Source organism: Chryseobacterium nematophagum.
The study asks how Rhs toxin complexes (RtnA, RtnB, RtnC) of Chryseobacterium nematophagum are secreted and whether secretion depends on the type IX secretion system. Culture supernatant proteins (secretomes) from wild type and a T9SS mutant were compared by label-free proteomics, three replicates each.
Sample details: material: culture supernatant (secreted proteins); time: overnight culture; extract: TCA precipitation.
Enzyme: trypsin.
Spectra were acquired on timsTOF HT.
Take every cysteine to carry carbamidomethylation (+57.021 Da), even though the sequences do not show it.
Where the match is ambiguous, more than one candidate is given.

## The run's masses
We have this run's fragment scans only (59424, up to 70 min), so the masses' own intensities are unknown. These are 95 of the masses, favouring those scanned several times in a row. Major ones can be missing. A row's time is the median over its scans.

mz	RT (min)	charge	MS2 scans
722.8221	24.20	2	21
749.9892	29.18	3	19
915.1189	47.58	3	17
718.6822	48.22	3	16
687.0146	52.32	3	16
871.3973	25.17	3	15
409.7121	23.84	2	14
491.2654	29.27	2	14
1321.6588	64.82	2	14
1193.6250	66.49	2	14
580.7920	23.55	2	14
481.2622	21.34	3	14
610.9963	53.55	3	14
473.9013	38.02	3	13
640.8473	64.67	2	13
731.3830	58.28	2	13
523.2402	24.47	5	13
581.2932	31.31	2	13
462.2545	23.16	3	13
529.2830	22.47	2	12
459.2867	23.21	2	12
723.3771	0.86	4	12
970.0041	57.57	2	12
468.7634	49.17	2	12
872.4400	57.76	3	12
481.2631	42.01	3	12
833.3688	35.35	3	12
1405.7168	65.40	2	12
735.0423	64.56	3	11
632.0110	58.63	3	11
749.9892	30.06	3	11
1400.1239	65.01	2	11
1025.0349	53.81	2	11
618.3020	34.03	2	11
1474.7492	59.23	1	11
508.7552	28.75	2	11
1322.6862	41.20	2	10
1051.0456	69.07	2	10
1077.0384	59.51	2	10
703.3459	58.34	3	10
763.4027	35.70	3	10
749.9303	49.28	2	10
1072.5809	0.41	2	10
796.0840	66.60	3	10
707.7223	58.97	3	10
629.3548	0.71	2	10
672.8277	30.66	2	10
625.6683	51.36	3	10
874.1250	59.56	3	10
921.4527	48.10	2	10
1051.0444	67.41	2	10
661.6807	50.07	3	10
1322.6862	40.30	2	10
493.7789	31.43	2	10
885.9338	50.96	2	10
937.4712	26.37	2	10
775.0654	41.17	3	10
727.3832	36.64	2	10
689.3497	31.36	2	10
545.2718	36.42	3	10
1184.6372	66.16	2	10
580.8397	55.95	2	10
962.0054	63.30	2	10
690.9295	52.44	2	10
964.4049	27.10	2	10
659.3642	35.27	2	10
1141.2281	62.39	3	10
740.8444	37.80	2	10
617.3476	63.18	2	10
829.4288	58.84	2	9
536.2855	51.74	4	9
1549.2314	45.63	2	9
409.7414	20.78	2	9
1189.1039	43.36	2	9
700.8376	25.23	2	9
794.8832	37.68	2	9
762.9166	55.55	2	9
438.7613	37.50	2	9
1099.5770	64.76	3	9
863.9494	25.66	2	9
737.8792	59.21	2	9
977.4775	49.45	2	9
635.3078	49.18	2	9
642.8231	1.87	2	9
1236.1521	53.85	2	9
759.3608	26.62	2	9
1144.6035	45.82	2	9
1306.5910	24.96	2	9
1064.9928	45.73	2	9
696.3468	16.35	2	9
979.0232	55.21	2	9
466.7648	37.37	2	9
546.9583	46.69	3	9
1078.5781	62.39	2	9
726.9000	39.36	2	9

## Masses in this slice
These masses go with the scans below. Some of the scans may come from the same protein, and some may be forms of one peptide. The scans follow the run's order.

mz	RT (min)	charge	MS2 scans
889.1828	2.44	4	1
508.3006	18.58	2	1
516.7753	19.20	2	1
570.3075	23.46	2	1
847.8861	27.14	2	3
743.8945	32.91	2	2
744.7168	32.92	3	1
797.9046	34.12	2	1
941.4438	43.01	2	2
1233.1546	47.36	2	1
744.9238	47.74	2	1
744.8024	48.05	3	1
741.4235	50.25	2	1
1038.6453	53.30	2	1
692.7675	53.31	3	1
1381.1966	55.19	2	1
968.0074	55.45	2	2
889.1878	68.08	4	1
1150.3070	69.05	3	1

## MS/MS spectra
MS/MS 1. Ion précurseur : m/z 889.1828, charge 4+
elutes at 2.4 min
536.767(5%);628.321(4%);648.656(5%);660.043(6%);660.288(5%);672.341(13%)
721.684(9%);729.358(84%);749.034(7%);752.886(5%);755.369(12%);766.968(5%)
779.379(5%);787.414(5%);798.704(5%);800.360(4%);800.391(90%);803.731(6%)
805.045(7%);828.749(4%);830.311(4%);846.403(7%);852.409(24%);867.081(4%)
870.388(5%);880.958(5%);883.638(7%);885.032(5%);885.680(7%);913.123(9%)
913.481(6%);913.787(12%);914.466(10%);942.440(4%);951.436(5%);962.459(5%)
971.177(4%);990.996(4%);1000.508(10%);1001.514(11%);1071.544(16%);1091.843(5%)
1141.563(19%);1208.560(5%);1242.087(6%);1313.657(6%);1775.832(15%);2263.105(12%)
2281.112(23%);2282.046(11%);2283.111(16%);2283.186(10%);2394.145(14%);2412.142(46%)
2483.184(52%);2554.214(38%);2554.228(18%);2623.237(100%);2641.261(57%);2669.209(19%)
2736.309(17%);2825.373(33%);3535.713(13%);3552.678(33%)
Sequences that fit: {"TVLEDFKPDFIYVHGDTTTTMAASIAGFYSGAK": 0.90}
Ions assigned:
ion	m/z
b24-H2O+	2623.237
y8+	800.391
y7+	729.358
b24+	2641.261
b22+	2483.184
b21+	2412.142
b23+	2554.214
b26+	2825.373
b20+	2281.112
b25-H2O+	2736.309
y11+	1071.544
y18-NH3+	1775.832
b21-H2O+	2394.145
y6+	672.341
b20-H2O+	2263.105
y10+ isotope	1001.514
y10+	1000.508
b22++	1242.087
y9+	913.481
y13-H2O++	628.321

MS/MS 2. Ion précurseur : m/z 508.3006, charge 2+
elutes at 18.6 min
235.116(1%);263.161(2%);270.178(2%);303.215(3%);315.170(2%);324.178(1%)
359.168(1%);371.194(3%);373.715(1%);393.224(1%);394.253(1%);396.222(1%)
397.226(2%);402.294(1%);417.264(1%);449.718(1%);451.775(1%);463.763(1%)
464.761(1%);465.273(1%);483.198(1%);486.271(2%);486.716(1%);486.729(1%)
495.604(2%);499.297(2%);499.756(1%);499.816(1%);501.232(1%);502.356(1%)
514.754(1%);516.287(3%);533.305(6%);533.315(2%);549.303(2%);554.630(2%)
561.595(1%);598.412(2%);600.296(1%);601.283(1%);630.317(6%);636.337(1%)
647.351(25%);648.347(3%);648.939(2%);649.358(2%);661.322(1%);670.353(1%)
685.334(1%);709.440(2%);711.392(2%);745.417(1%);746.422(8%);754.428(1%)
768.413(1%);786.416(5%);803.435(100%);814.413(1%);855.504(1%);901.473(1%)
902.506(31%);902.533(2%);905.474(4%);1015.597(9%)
Sequences that fit: {"IVGVNTEKR": 0.99}
Ions assigned:
ion	m/z
y7+	803.435
y8+	902.506
y5+	647.351
p+	1015.597
y6+	746.422
y4+	533.305
y5-NH3+	630.317
y7-NH3+	786.416
y4-NH3+	516.287
y2+	303.215
p-H2O++	499.297
y5-H2O++	315.170
b3+	270.178
y5++	324.178
y7-H2O++	393.224
b5-H2O+	465.273
y6++	373.715

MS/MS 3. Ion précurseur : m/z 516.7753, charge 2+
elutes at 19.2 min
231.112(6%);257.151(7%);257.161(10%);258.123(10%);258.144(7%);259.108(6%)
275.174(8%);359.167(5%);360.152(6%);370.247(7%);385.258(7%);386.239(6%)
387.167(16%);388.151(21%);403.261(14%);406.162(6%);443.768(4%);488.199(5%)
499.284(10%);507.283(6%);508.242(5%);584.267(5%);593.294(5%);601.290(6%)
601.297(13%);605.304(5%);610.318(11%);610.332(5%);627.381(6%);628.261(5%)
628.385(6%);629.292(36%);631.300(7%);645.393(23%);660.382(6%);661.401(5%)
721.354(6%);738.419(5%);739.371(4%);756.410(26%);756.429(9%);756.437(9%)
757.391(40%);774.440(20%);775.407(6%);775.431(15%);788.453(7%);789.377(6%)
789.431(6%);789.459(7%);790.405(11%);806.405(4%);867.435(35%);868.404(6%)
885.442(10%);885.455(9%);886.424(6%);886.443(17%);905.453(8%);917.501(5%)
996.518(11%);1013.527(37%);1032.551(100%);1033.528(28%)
Sequences that fit: {"(-17.03)-QFEEIKQK": 0.98}
Ions assigned:
ion	m/z
y5+	645.393
b3+	388.151
y6+	774.440
y3+	403.261
y2-H2O+	257.161
y6-H2O+	756.429
y2+	275.174
y2-NH3+	258.144
y3-H2O+	385.258
b7-H2O+	868.404
b2+	259.108
y5-H2O+	627.381
y3-NH3+	386.239
a3+	360.152
a2+	231.112
b7+	886.424

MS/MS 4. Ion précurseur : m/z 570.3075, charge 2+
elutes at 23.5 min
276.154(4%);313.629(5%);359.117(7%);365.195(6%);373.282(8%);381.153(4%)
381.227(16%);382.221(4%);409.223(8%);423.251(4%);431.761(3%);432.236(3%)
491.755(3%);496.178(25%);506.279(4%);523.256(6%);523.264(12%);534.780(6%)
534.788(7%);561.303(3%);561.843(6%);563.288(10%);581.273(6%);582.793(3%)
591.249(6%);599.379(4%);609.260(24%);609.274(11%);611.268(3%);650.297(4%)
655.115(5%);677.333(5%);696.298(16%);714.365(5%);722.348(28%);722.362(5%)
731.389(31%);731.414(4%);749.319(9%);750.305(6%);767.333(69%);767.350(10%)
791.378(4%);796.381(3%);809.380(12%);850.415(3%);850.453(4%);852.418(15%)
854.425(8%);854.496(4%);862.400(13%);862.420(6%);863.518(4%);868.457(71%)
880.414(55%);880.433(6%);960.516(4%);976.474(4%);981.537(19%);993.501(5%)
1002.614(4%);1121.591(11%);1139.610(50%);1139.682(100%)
Sequences that fit: {"ASLHNEDIIK": 0.99}
Ions assigned:
ion	m/z
y7+	868.457
b7+	767.333
b8+	880.414
p+	1139.610
y6+	731.389
int. HNED	496.178
y8+	981.537
a4+	381.227
a8+	852.418
b8-H2O+	862.400
b5+	523.264
b7-H2O+	749.319
b4+	409.223
y3+	373.282
y9++	534.788
int. NED	359.117
b7-NH3+	750.305
int. LHN	365.195
y6-NH3+	714.365
b9+	993.501
y7-H2O+	850.453
int. HNE	381.153
b9-NH3+	976.474
p-H2O++	561.303

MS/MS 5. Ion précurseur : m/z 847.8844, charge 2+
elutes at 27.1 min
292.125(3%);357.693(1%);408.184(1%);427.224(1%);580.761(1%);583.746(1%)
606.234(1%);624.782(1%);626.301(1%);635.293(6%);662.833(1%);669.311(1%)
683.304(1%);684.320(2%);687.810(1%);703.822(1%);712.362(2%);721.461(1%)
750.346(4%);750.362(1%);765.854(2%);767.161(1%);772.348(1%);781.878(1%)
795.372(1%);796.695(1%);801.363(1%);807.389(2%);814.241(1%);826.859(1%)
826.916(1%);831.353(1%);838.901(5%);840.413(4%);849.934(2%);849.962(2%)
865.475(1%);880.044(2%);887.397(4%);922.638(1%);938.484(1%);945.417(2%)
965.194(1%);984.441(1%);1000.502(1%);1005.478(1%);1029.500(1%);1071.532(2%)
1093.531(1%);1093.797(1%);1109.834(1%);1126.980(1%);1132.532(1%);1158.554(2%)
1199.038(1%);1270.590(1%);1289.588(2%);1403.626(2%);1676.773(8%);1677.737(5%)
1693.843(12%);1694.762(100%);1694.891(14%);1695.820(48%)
Sequences that fit: {"YQNMSALHNPYGDGK": 0.90}
Ions assigned:
ion	m/z
p+	1694.762
y7+	750.346
y8+	887.397
b2+	292.125
y13+	1403.626
y11+	1158.554
b8+	945.417
y10+	1071.532
y12+	1289.588
b5-H2O+	606.234
y9+	1000.502

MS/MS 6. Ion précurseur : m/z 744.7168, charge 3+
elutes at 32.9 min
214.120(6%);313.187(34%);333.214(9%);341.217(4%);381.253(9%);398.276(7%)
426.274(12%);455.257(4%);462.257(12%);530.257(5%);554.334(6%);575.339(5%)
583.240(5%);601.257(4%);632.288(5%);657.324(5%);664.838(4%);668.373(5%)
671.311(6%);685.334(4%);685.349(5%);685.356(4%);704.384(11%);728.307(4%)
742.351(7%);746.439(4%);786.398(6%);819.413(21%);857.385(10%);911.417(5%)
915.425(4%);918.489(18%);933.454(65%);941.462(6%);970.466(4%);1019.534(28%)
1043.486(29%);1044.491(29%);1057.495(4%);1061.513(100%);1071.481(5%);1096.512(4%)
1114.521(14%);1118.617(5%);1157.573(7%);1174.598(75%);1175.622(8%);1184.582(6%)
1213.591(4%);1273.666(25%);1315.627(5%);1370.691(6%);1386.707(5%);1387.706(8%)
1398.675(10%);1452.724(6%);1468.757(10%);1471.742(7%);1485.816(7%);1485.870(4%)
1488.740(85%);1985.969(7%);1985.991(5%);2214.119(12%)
Sequences that fit: {"VNVIQNDEIESVKSIVDSDK selected as M+1": 0.25, "VNVIQN(+0.98)DEIESVKSIVDSDK": 0.05}
The 1 Da shift has two readings: isotope or deamidation.
Ions assigned, taking the likeliest candidate:
ion	m/z
b3+	313.187
b4+	426.274
b13+	1468.757
a4+	398.276
b5+	554.334
b2+	214.120
b6+	668.373

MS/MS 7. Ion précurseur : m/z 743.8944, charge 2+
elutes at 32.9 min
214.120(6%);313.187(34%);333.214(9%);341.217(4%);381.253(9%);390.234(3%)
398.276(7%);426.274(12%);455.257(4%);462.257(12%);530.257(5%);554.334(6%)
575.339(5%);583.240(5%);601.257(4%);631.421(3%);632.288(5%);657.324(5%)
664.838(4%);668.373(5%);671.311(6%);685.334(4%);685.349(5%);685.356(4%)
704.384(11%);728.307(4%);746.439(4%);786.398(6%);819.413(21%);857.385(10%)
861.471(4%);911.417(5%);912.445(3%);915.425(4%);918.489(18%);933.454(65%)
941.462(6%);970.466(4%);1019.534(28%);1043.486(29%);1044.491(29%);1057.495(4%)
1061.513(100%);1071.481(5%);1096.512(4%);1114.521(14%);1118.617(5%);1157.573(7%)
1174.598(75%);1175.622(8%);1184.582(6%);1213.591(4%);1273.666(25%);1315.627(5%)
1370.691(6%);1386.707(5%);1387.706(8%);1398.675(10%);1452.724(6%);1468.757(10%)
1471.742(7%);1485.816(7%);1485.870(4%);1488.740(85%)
Sequences that fit: {"VNVIQNDEIESVK": 0.99}
Ions assigned:
ion	m/z
y9+	1061.513
y10+	1174.598
y8+	933.454
b3+	313.187
y9-NH3+	1044.491
y11+	1273.666
y7+	819.413
b4+	426.274
y4+	462.257
y6+	704.384
y3+	333.214
y12+	1387.706
a4+	398.276
y10-NH3+	1157.573
y12-NH3+	1370.691
b5+	554.334
b2+	214.120
y5+	575.339
b6+	668.373
y12-H2O++	685.349
int. VIQ	341.217
b8+	912.445

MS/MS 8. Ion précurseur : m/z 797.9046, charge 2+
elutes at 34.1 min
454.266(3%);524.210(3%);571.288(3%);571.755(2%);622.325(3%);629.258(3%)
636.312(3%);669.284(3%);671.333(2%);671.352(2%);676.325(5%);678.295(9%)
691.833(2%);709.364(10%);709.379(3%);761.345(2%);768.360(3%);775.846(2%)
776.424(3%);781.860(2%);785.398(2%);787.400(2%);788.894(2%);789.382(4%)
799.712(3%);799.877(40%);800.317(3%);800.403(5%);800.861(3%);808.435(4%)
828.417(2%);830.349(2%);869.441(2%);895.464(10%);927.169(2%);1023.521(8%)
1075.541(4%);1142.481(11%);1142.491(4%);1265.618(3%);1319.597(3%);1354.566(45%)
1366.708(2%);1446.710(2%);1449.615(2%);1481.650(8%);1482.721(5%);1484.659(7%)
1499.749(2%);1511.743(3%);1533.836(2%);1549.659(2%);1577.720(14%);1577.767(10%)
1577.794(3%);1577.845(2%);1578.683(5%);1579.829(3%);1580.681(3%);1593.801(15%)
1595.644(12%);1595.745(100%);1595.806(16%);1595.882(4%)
Sequences that fit: {"VETELQSVSYQVGR": 0.90}
Ions assigned:
ion	m/z
y6+	709.364
y8+	895.464
y9+	1023.521
p-NH3++	789.382
y7+	808.435
y5+	622.325
y12+	1366.708
b8-NH3+	869.441
p-H2O++	788.894

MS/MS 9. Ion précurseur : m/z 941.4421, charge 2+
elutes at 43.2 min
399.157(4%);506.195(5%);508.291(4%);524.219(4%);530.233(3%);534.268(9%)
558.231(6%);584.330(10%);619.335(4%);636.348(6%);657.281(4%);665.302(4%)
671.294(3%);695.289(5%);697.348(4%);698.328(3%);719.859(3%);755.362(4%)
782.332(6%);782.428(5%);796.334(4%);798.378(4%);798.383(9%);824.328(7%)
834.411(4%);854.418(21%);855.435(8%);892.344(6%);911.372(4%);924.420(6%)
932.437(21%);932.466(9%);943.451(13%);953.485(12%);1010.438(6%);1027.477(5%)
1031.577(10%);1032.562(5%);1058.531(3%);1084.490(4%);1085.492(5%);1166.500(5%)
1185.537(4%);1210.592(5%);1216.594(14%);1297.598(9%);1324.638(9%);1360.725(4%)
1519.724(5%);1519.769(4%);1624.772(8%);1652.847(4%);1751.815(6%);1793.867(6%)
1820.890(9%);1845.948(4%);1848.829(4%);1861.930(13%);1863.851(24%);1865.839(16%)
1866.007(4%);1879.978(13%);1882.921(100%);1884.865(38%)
Sequences that fit: {"AGENWHEFITYCLNK": 0.90}
Ions assigned:
ion	m/z
p-H2O++	932.437
y6+	798.383
y4+	534.268
y10+	1324.638
y12+	1624.772
b7+	824.328
b5+	558.231
b6+	695.289
b9+ isotope	1085.492
b10+	1185.537
a7+	796.334
b9+	1084.490
y8+	1058.531
a5+	530.233
Looks chimeric with: IDVDNNQEVSMQYGIR, charge 2, m/z 940.95; its peaks: y4+ 508.291, y5+ 636.348, y7+ 854.418, y8+ 953.485, b9+ 1027.477, y10+ 1210.592

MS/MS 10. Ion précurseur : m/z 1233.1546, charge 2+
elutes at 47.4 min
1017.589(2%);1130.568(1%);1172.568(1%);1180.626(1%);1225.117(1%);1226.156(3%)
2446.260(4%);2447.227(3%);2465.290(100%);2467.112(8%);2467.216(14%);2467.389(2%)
Sequences that fit: {"EIAMANSDVQIIYPVHLNPNVK": 0.60}
Ions assigned:
ion	m/z
p+	2465.290
y9+	1017.589
y10+	1180.626
b11+	1172.568

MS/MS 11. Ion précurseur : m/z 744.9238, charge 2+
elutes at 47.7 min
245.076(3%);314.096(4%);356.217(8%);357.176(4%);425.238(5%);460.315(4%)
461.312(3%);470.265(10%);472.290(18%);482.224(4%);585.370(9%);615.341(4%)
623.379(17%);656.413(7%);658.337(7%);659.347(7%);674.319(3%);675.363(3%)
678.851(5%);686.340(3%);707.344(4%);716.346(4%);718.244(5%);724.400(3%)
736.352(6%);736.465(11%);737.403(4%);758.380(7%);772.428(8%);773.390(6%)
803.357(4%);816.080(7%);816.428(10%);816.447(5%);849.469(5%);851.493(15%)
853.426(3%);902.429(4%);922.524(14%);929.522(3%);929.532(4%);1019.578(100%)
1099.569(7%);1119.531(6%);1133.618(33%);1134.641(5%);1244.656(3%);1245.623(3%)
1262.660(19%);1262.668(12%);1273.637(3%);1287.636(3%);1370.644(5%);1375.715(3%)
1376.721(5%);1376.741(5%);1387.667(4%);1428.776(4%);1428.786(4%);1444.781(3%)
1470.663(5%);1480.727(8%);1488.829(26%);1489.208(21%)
Sequences that fit: {"LIENPADLYVLTK": 0.99}
Ions assigned:
ion	m/z
y9+	1019.578
y10+	1133.618
p+	1488.829
y11+	1262.660
y5+	623.379
y7+	851.493
y8+	922.524
y6+	736.465
b4+	470.265
b3+	356.217
b7-NH3+	736.352
int. IEN	357.176
y4+	460.315
y11-NH3+	1245.623
y11-H2O+	1244.656

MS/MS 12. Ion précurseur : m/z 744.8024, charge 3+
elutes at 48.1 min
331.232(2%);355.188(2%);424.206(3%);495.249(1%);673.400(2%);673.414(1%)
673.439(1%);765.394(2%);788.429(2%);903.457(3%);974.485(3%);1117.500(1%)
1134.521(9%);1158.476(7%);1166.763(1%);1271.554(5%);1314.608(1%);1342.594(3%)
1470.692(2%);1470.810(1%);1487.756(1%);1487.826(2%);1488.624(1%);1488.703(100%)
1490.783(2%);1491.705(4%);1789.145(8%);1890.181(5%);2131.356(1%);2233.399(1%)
Sequences that fit: {"TGAITPVANLKPVLLAGTIVKR": 0.60}
Ions assigned:
ion	m/z
y17+	1789.145
y18+	1890.181
y6+	673.439
y11+	1166.763
y21+	2131.356

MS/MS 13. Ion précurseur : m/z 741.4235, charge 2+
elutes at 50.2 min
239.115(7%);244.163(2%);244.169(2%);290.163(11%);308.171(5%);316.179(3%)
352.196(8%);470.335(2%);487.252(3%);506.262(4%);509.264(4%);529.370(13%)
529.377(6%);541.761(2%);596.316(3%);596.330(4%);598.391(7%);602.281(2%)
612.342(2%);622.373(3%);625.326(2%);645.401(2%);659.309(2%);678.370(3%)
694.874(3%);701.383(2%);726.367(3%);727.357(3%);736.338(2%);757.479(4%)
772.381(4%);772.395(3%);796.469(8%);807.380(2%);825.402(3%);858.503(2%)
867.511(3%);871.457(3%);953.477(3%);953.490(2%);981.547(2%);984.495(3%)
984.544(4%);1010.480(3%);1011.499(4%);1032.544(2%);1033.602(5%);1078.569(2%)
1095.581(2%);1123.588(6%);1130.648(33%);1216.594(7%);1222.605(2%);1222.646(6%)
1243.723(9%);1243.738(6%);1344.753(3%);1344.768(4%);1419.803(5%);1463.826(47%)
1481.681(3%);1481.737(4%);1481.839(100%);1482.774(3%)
Sequences that fit: {"HTLPFEIDGIVLK": 0.99}
Ions assigned:
ion	m/z
p+	1481.839
y10+	1130.648
y5+	529.370
y11+	1243.723
b3+	352.196
b2+	239.115
b11+	1222.646
b10+	1123.588
y9+	1033.602
y7+	757.479
y12+	1344.768
b9+	1010.480
int. LPFE	487.252
b8+	953.477
b5+	596.316
y11++	622.373
a10+	1095.581
int. PFEID	602.281

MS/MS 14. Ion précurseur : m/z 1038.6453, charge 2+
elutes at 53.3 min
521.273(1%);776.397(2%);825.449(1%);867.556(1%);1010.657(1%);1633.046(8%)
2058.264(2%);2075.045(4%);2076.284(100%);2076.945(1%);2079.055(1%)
Sequences that fit: {"TGAITPVANLKPVLLAGTIVK": 0.60}
Ions assigned:
ion	m/z
p+	2076.284
y16+	1633.046
b9+	825.449
y10+	1010.657
y17++	867.556

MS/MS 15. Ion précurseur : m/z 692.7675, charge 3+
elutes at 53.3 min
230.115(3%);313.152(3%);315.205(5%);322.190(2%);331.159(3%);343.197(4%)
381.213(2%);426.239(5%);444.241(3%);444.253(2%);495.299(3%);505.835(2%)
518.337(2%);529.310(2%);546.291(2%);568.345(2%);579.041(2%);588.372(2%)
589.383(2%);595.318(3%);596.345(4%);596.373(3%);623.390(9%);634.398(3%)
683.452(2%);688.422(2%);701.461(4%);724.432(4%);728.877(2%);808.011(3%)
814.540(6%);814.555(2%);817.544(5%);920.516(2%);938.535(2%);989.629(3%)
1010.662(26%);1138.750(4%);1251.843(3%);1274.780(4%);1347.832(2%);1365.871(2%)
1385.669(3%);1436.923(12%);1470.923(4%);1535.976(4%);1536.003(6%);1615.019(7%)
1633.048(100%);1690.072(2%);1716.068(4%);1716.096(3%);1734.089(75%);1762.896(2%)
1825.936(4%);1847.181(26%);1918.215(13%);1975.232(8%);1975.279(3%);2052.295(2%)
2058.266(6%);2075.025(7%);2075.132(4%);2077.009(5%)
Sequences that fit: {"TGAITPVANLKPVLLAGTIVK": 0.99}
Ions assigned:
ion	m/z
y16+	1633.048
y17+	1734.089
y10+	1010.662
y18+	1847.181
y19+	1918.215
y14+	1436.923
int. PVANLK	623.390
y20+	1975.232
y16-H2O+	1615.019
y8+	814.540
b5-H2O+	426.239
a4+	315.205
y7+	701.461
b15-H2O+	1470.923
y11+	1138.750
y17-H2O+	1716.068
b4+	343.197
y15+	1535.976
y16-H2O++	808.011
y12+	1251.843
b5+	444.241
b3+	230.115
b10-H2O+	920.516
y6+	588.372
b10+	938.535
y10++	505.835
b14++	688.422
y13++	683.452
y13+	1365.871

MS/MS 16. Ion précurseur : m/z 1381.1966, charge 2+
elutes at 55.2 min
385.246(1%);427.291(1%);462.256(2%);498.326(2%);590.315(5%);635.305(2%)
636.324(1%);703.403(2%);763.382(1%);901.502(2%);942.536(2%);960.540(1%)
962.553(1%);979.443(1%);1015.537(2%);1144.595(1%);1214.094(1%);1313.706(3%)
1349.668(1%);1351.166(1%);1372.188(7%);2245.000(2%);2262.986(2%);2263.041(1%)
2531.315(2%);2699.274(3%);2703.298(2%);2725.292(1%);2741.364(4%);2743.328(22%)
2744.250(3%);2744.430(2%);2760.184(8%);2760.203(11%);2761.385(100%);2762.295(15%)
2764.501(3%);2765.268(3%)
Sequences that fit: {"TEYGAIQSELENLGIQNPTIQEVSK": 0.90}
Ions assigned:
ion	m/z
p+	2761.385
p-H2O++	1372.188
y5+	590.315
y12+	1313.706
y6+	703.403
y4+	462.256
b6+	635.305
y8+	901.502
y9+	1015.537
y23+	2531.315
b9+	979.443

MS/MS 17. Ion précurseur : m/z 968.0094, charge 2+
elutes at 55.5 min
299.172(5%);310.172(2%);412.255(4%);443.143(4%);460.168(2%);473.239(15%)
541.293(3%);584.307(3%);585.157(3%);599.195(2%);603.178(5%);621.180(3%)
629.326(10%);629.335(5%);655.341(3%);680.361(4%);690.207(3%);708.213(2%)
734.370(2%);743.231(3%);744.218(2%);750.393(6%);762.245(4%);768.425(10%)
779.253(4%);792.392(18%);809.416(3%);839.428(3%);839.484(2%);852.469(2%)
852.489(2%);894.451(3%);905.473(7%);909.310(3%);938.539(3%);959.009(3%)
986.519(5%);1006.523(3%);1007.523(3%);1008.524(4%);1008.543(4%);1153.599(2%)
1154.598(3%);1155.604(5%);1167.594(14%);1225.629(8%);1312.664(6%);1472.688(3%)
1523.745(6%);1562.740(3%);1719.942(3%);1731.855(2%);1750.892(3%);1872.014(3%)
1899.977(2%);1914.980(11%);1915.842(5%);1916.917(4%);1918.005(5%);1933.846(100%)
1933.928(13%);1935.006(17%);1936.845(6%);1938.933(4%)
Sequences that fit: {"ALNIENLGSETIEQLYK": 0.99}
Ions assigned:
ion	m/z
p+	1935.006
y10+	1167.594
b7+	768.425
y13+	1523.745
b3+	299.172
y5+	680.361
b4+	412.255
y8-NH3+ 2nd isotope	1008.524
b9-H2O+	894.451
b5+	541.293
y8-NH3+ isotope	1007.523
y15+	1750.892
p-H2O++	959.009
y10++	584.307
b6+	655.341
y8-NH3+	1006.523
y2+	310.172

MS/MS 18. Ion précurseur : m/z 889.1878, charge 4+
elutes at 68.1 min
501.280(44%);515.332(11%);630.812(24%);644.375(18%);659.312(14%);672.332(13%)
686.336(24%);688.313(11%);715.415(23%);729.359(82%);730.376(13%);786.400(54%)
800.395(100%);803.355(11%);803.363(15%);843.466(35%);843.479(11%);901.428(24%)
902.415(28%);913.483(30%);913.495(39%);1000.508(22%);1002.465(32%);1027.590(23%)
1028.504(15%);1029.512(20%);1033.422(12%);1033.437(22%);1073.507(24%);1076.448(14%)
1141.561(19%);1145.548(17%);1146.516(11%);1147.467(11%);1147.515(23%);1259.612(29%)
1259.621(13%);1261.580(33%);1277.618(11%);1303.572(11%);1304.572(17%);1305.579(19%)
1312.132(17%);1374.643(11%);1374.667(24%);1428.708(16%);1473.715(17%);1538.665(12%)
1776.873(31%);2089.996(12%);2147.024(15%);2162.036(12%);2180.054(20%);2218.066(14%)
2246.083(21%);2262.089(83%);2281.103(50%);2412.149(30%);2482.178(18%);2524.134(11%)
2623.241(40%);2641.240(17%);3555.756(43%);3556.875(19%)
The same precursor as scan 1, but 66 min later. The peaks in common include scan 1's b20+, b21+, b24+, y6+, y7+, y8+, y9+ and y10+.
Sequences that fit: {"TVLEDFKPDFIYVHGDTTTTMAASIAGFYSGAK": 0.90}
Ions assigned:
ion	m/z
y8+	800.395
y7+	729.359
b20+	2281.103
b24-H2O+	2623.241
b21+	2412.149
y9+	913.483
y14+	1374.667
y10+	1000.508
b19+	2180.054
b24-H2O++	1312.132
b24+	2641.240
b9-NH3+	1028.504
y6+	672.332
b19-H2O+	2162.036
b23++	1277.618
Looks chimeric with: LMTDNDIQLDYTDVLAQAEQLVR, charge 3, m/z 888.78; its peaks: y4+ 515.332, y5+ 644.375, y6+ 715.415, b7+ 803.363, y7+ 843.466, y9+ 1027.590, b13+ 1538.665

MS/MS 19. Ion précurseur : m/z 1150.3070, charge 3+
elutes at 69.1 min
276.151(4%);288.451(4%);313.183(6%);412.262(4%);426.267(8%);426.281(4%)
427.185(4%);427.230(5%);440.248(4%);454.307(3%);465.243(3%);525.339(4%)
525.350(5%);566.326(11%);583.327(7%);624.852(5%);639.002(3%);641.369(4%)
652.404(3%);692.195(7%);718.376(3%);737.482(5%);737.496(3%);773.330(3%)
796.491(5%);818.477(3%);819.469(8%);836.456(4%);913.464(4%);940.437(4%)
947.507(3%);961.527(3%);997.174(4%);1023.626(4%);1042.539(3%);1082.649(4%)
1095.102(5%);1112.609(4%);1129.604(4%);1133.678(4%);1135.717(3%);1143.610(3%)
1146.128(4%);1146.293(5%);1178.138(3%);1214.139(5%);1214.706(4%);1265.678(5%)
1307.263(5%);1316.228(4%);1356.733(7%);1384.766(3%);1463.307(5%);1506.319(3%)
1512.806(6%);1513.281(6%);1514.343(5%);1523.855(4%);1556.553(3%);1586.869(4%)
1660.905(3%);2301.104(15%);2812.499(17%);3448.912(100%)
Sequences that fit: {"LQALVIVNATGLATGKEIFDFSTQIIDSVKEK": 0.90}
Ions assigned:
ion	m/z
p+	3448.912
b4+	426.267
y25++	1356.733
b3+	313.183
b29-H2O++	1514.343
b5+	525.339
b25++	1316.228
b10+	1023.626
y31+++	1112.609
y2+	276.151
y10-NH3+	1143.610
y7+	818.477
y18++	1042.539
b7+	737.496

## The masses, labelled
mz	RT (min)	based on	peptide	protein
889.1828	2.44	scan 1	TVLEDFKPDFIYVHGDTTTTMAASIAGFYSGAK	UDP-N-acetylglucosamine 2-epimerase (non-hydrolyzing) (A0A3M7LBQ0)
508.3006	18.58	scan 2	IVGVNTEKR	ligA
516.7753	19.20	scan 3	(-17.03)-QFEEIKQK	murB
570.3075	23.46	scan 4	ASLHNEDIIK	ligA
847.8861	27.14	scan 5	YQNMSALHNPYGDGK	UDP-N-acetylglucosamine 2-epimerase (non-hydrolyzing) (A0A3M7LBQ0)
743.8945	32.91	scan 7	VNVIQNDEIESVK	UDP-N-acetylglucosamine 2-epimerase (non-hydrolyzing) (A0A3M7LBQ0)
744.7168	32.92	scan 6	VNVIQNDEIESVKSIVDSDK selected as M+1 (only a guess)	UDP-N-acetylglucosamine 2-epimerase (non-hydrolyzing) (A0A3M7LBQ0), if the peptide is right
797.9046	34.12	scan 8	VETELQSVSYQVGR	ligA
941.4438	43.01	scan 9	AGENWHEFITYCLNK	murB
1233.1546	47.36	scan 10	EIAMANSDVQIIYPVHLNPNVK (uncertain)	UDP-N-acetylglucosamine 2-epimerase (non-hydrolyzing) (A0A3M7LBQ0), if the peptide is right
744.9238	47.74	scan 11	LIENPADLYVLTK	ligA
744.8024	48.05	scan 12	TGAITPVANLKPVLLAGTIVKR (uncertain)	ligA, if the peptide is right
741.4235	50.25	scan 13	HTLPFEIDGIVLK	ligA
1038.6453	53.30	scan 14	TGAITPVANLKPVLLAGTIVK (uncertain)	ligA, if the peptide is right
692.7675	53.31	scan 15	TGAITPVANLKPVLLAGTIVK	ligA
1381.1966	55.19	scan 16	TEYGAIQSELENLGIQNPTIQEVSK	murB
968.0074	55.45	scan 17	ALNIENLGSETIEQLYK	ligA
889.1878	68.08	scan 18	TVLEDFKPDFIYVHGDTTTTMAASIAGFYSGAK	UDP-N-acetylglucosamine 2-epimerase (non-hydrolyzing) (A0A3M7LBQ0)
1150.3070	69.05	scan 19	LQALVIVNATGLATGKEIFDFSTQIIDSVKEK	murB

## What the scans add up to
- Scans 1, 5, 7 and 18: 3 peptides of UDP-N-acetylglucosamine 2-epimerase (non-hydrolyzing) (D1632_06575, A0A3M7LBQ0). These scans cover residues 81-113, 185-197 and 345-359 of its 372 residues. Scans 6 and 10 may belong here too.
- Scans 2, 4, 8, 11, 13, 15 and 17: 7 peptides of DNA ligase (ligA, A0A3M7LBL1). These scans cover residues 274-286, 316-350, 352-361, 383-391, 444-460 and 463-475 of its 668 residues. Scans 12 and 14 may belong here too.
- Scans 3, 9, 16 and 19: 4 peptides of UDP-N-acetylenolpyruvoylglucosamine reductase (murB, A0A3M7LA59). These scans cover residues 88-102, 192-216, 248-255 and 294-325 of its 337 residues.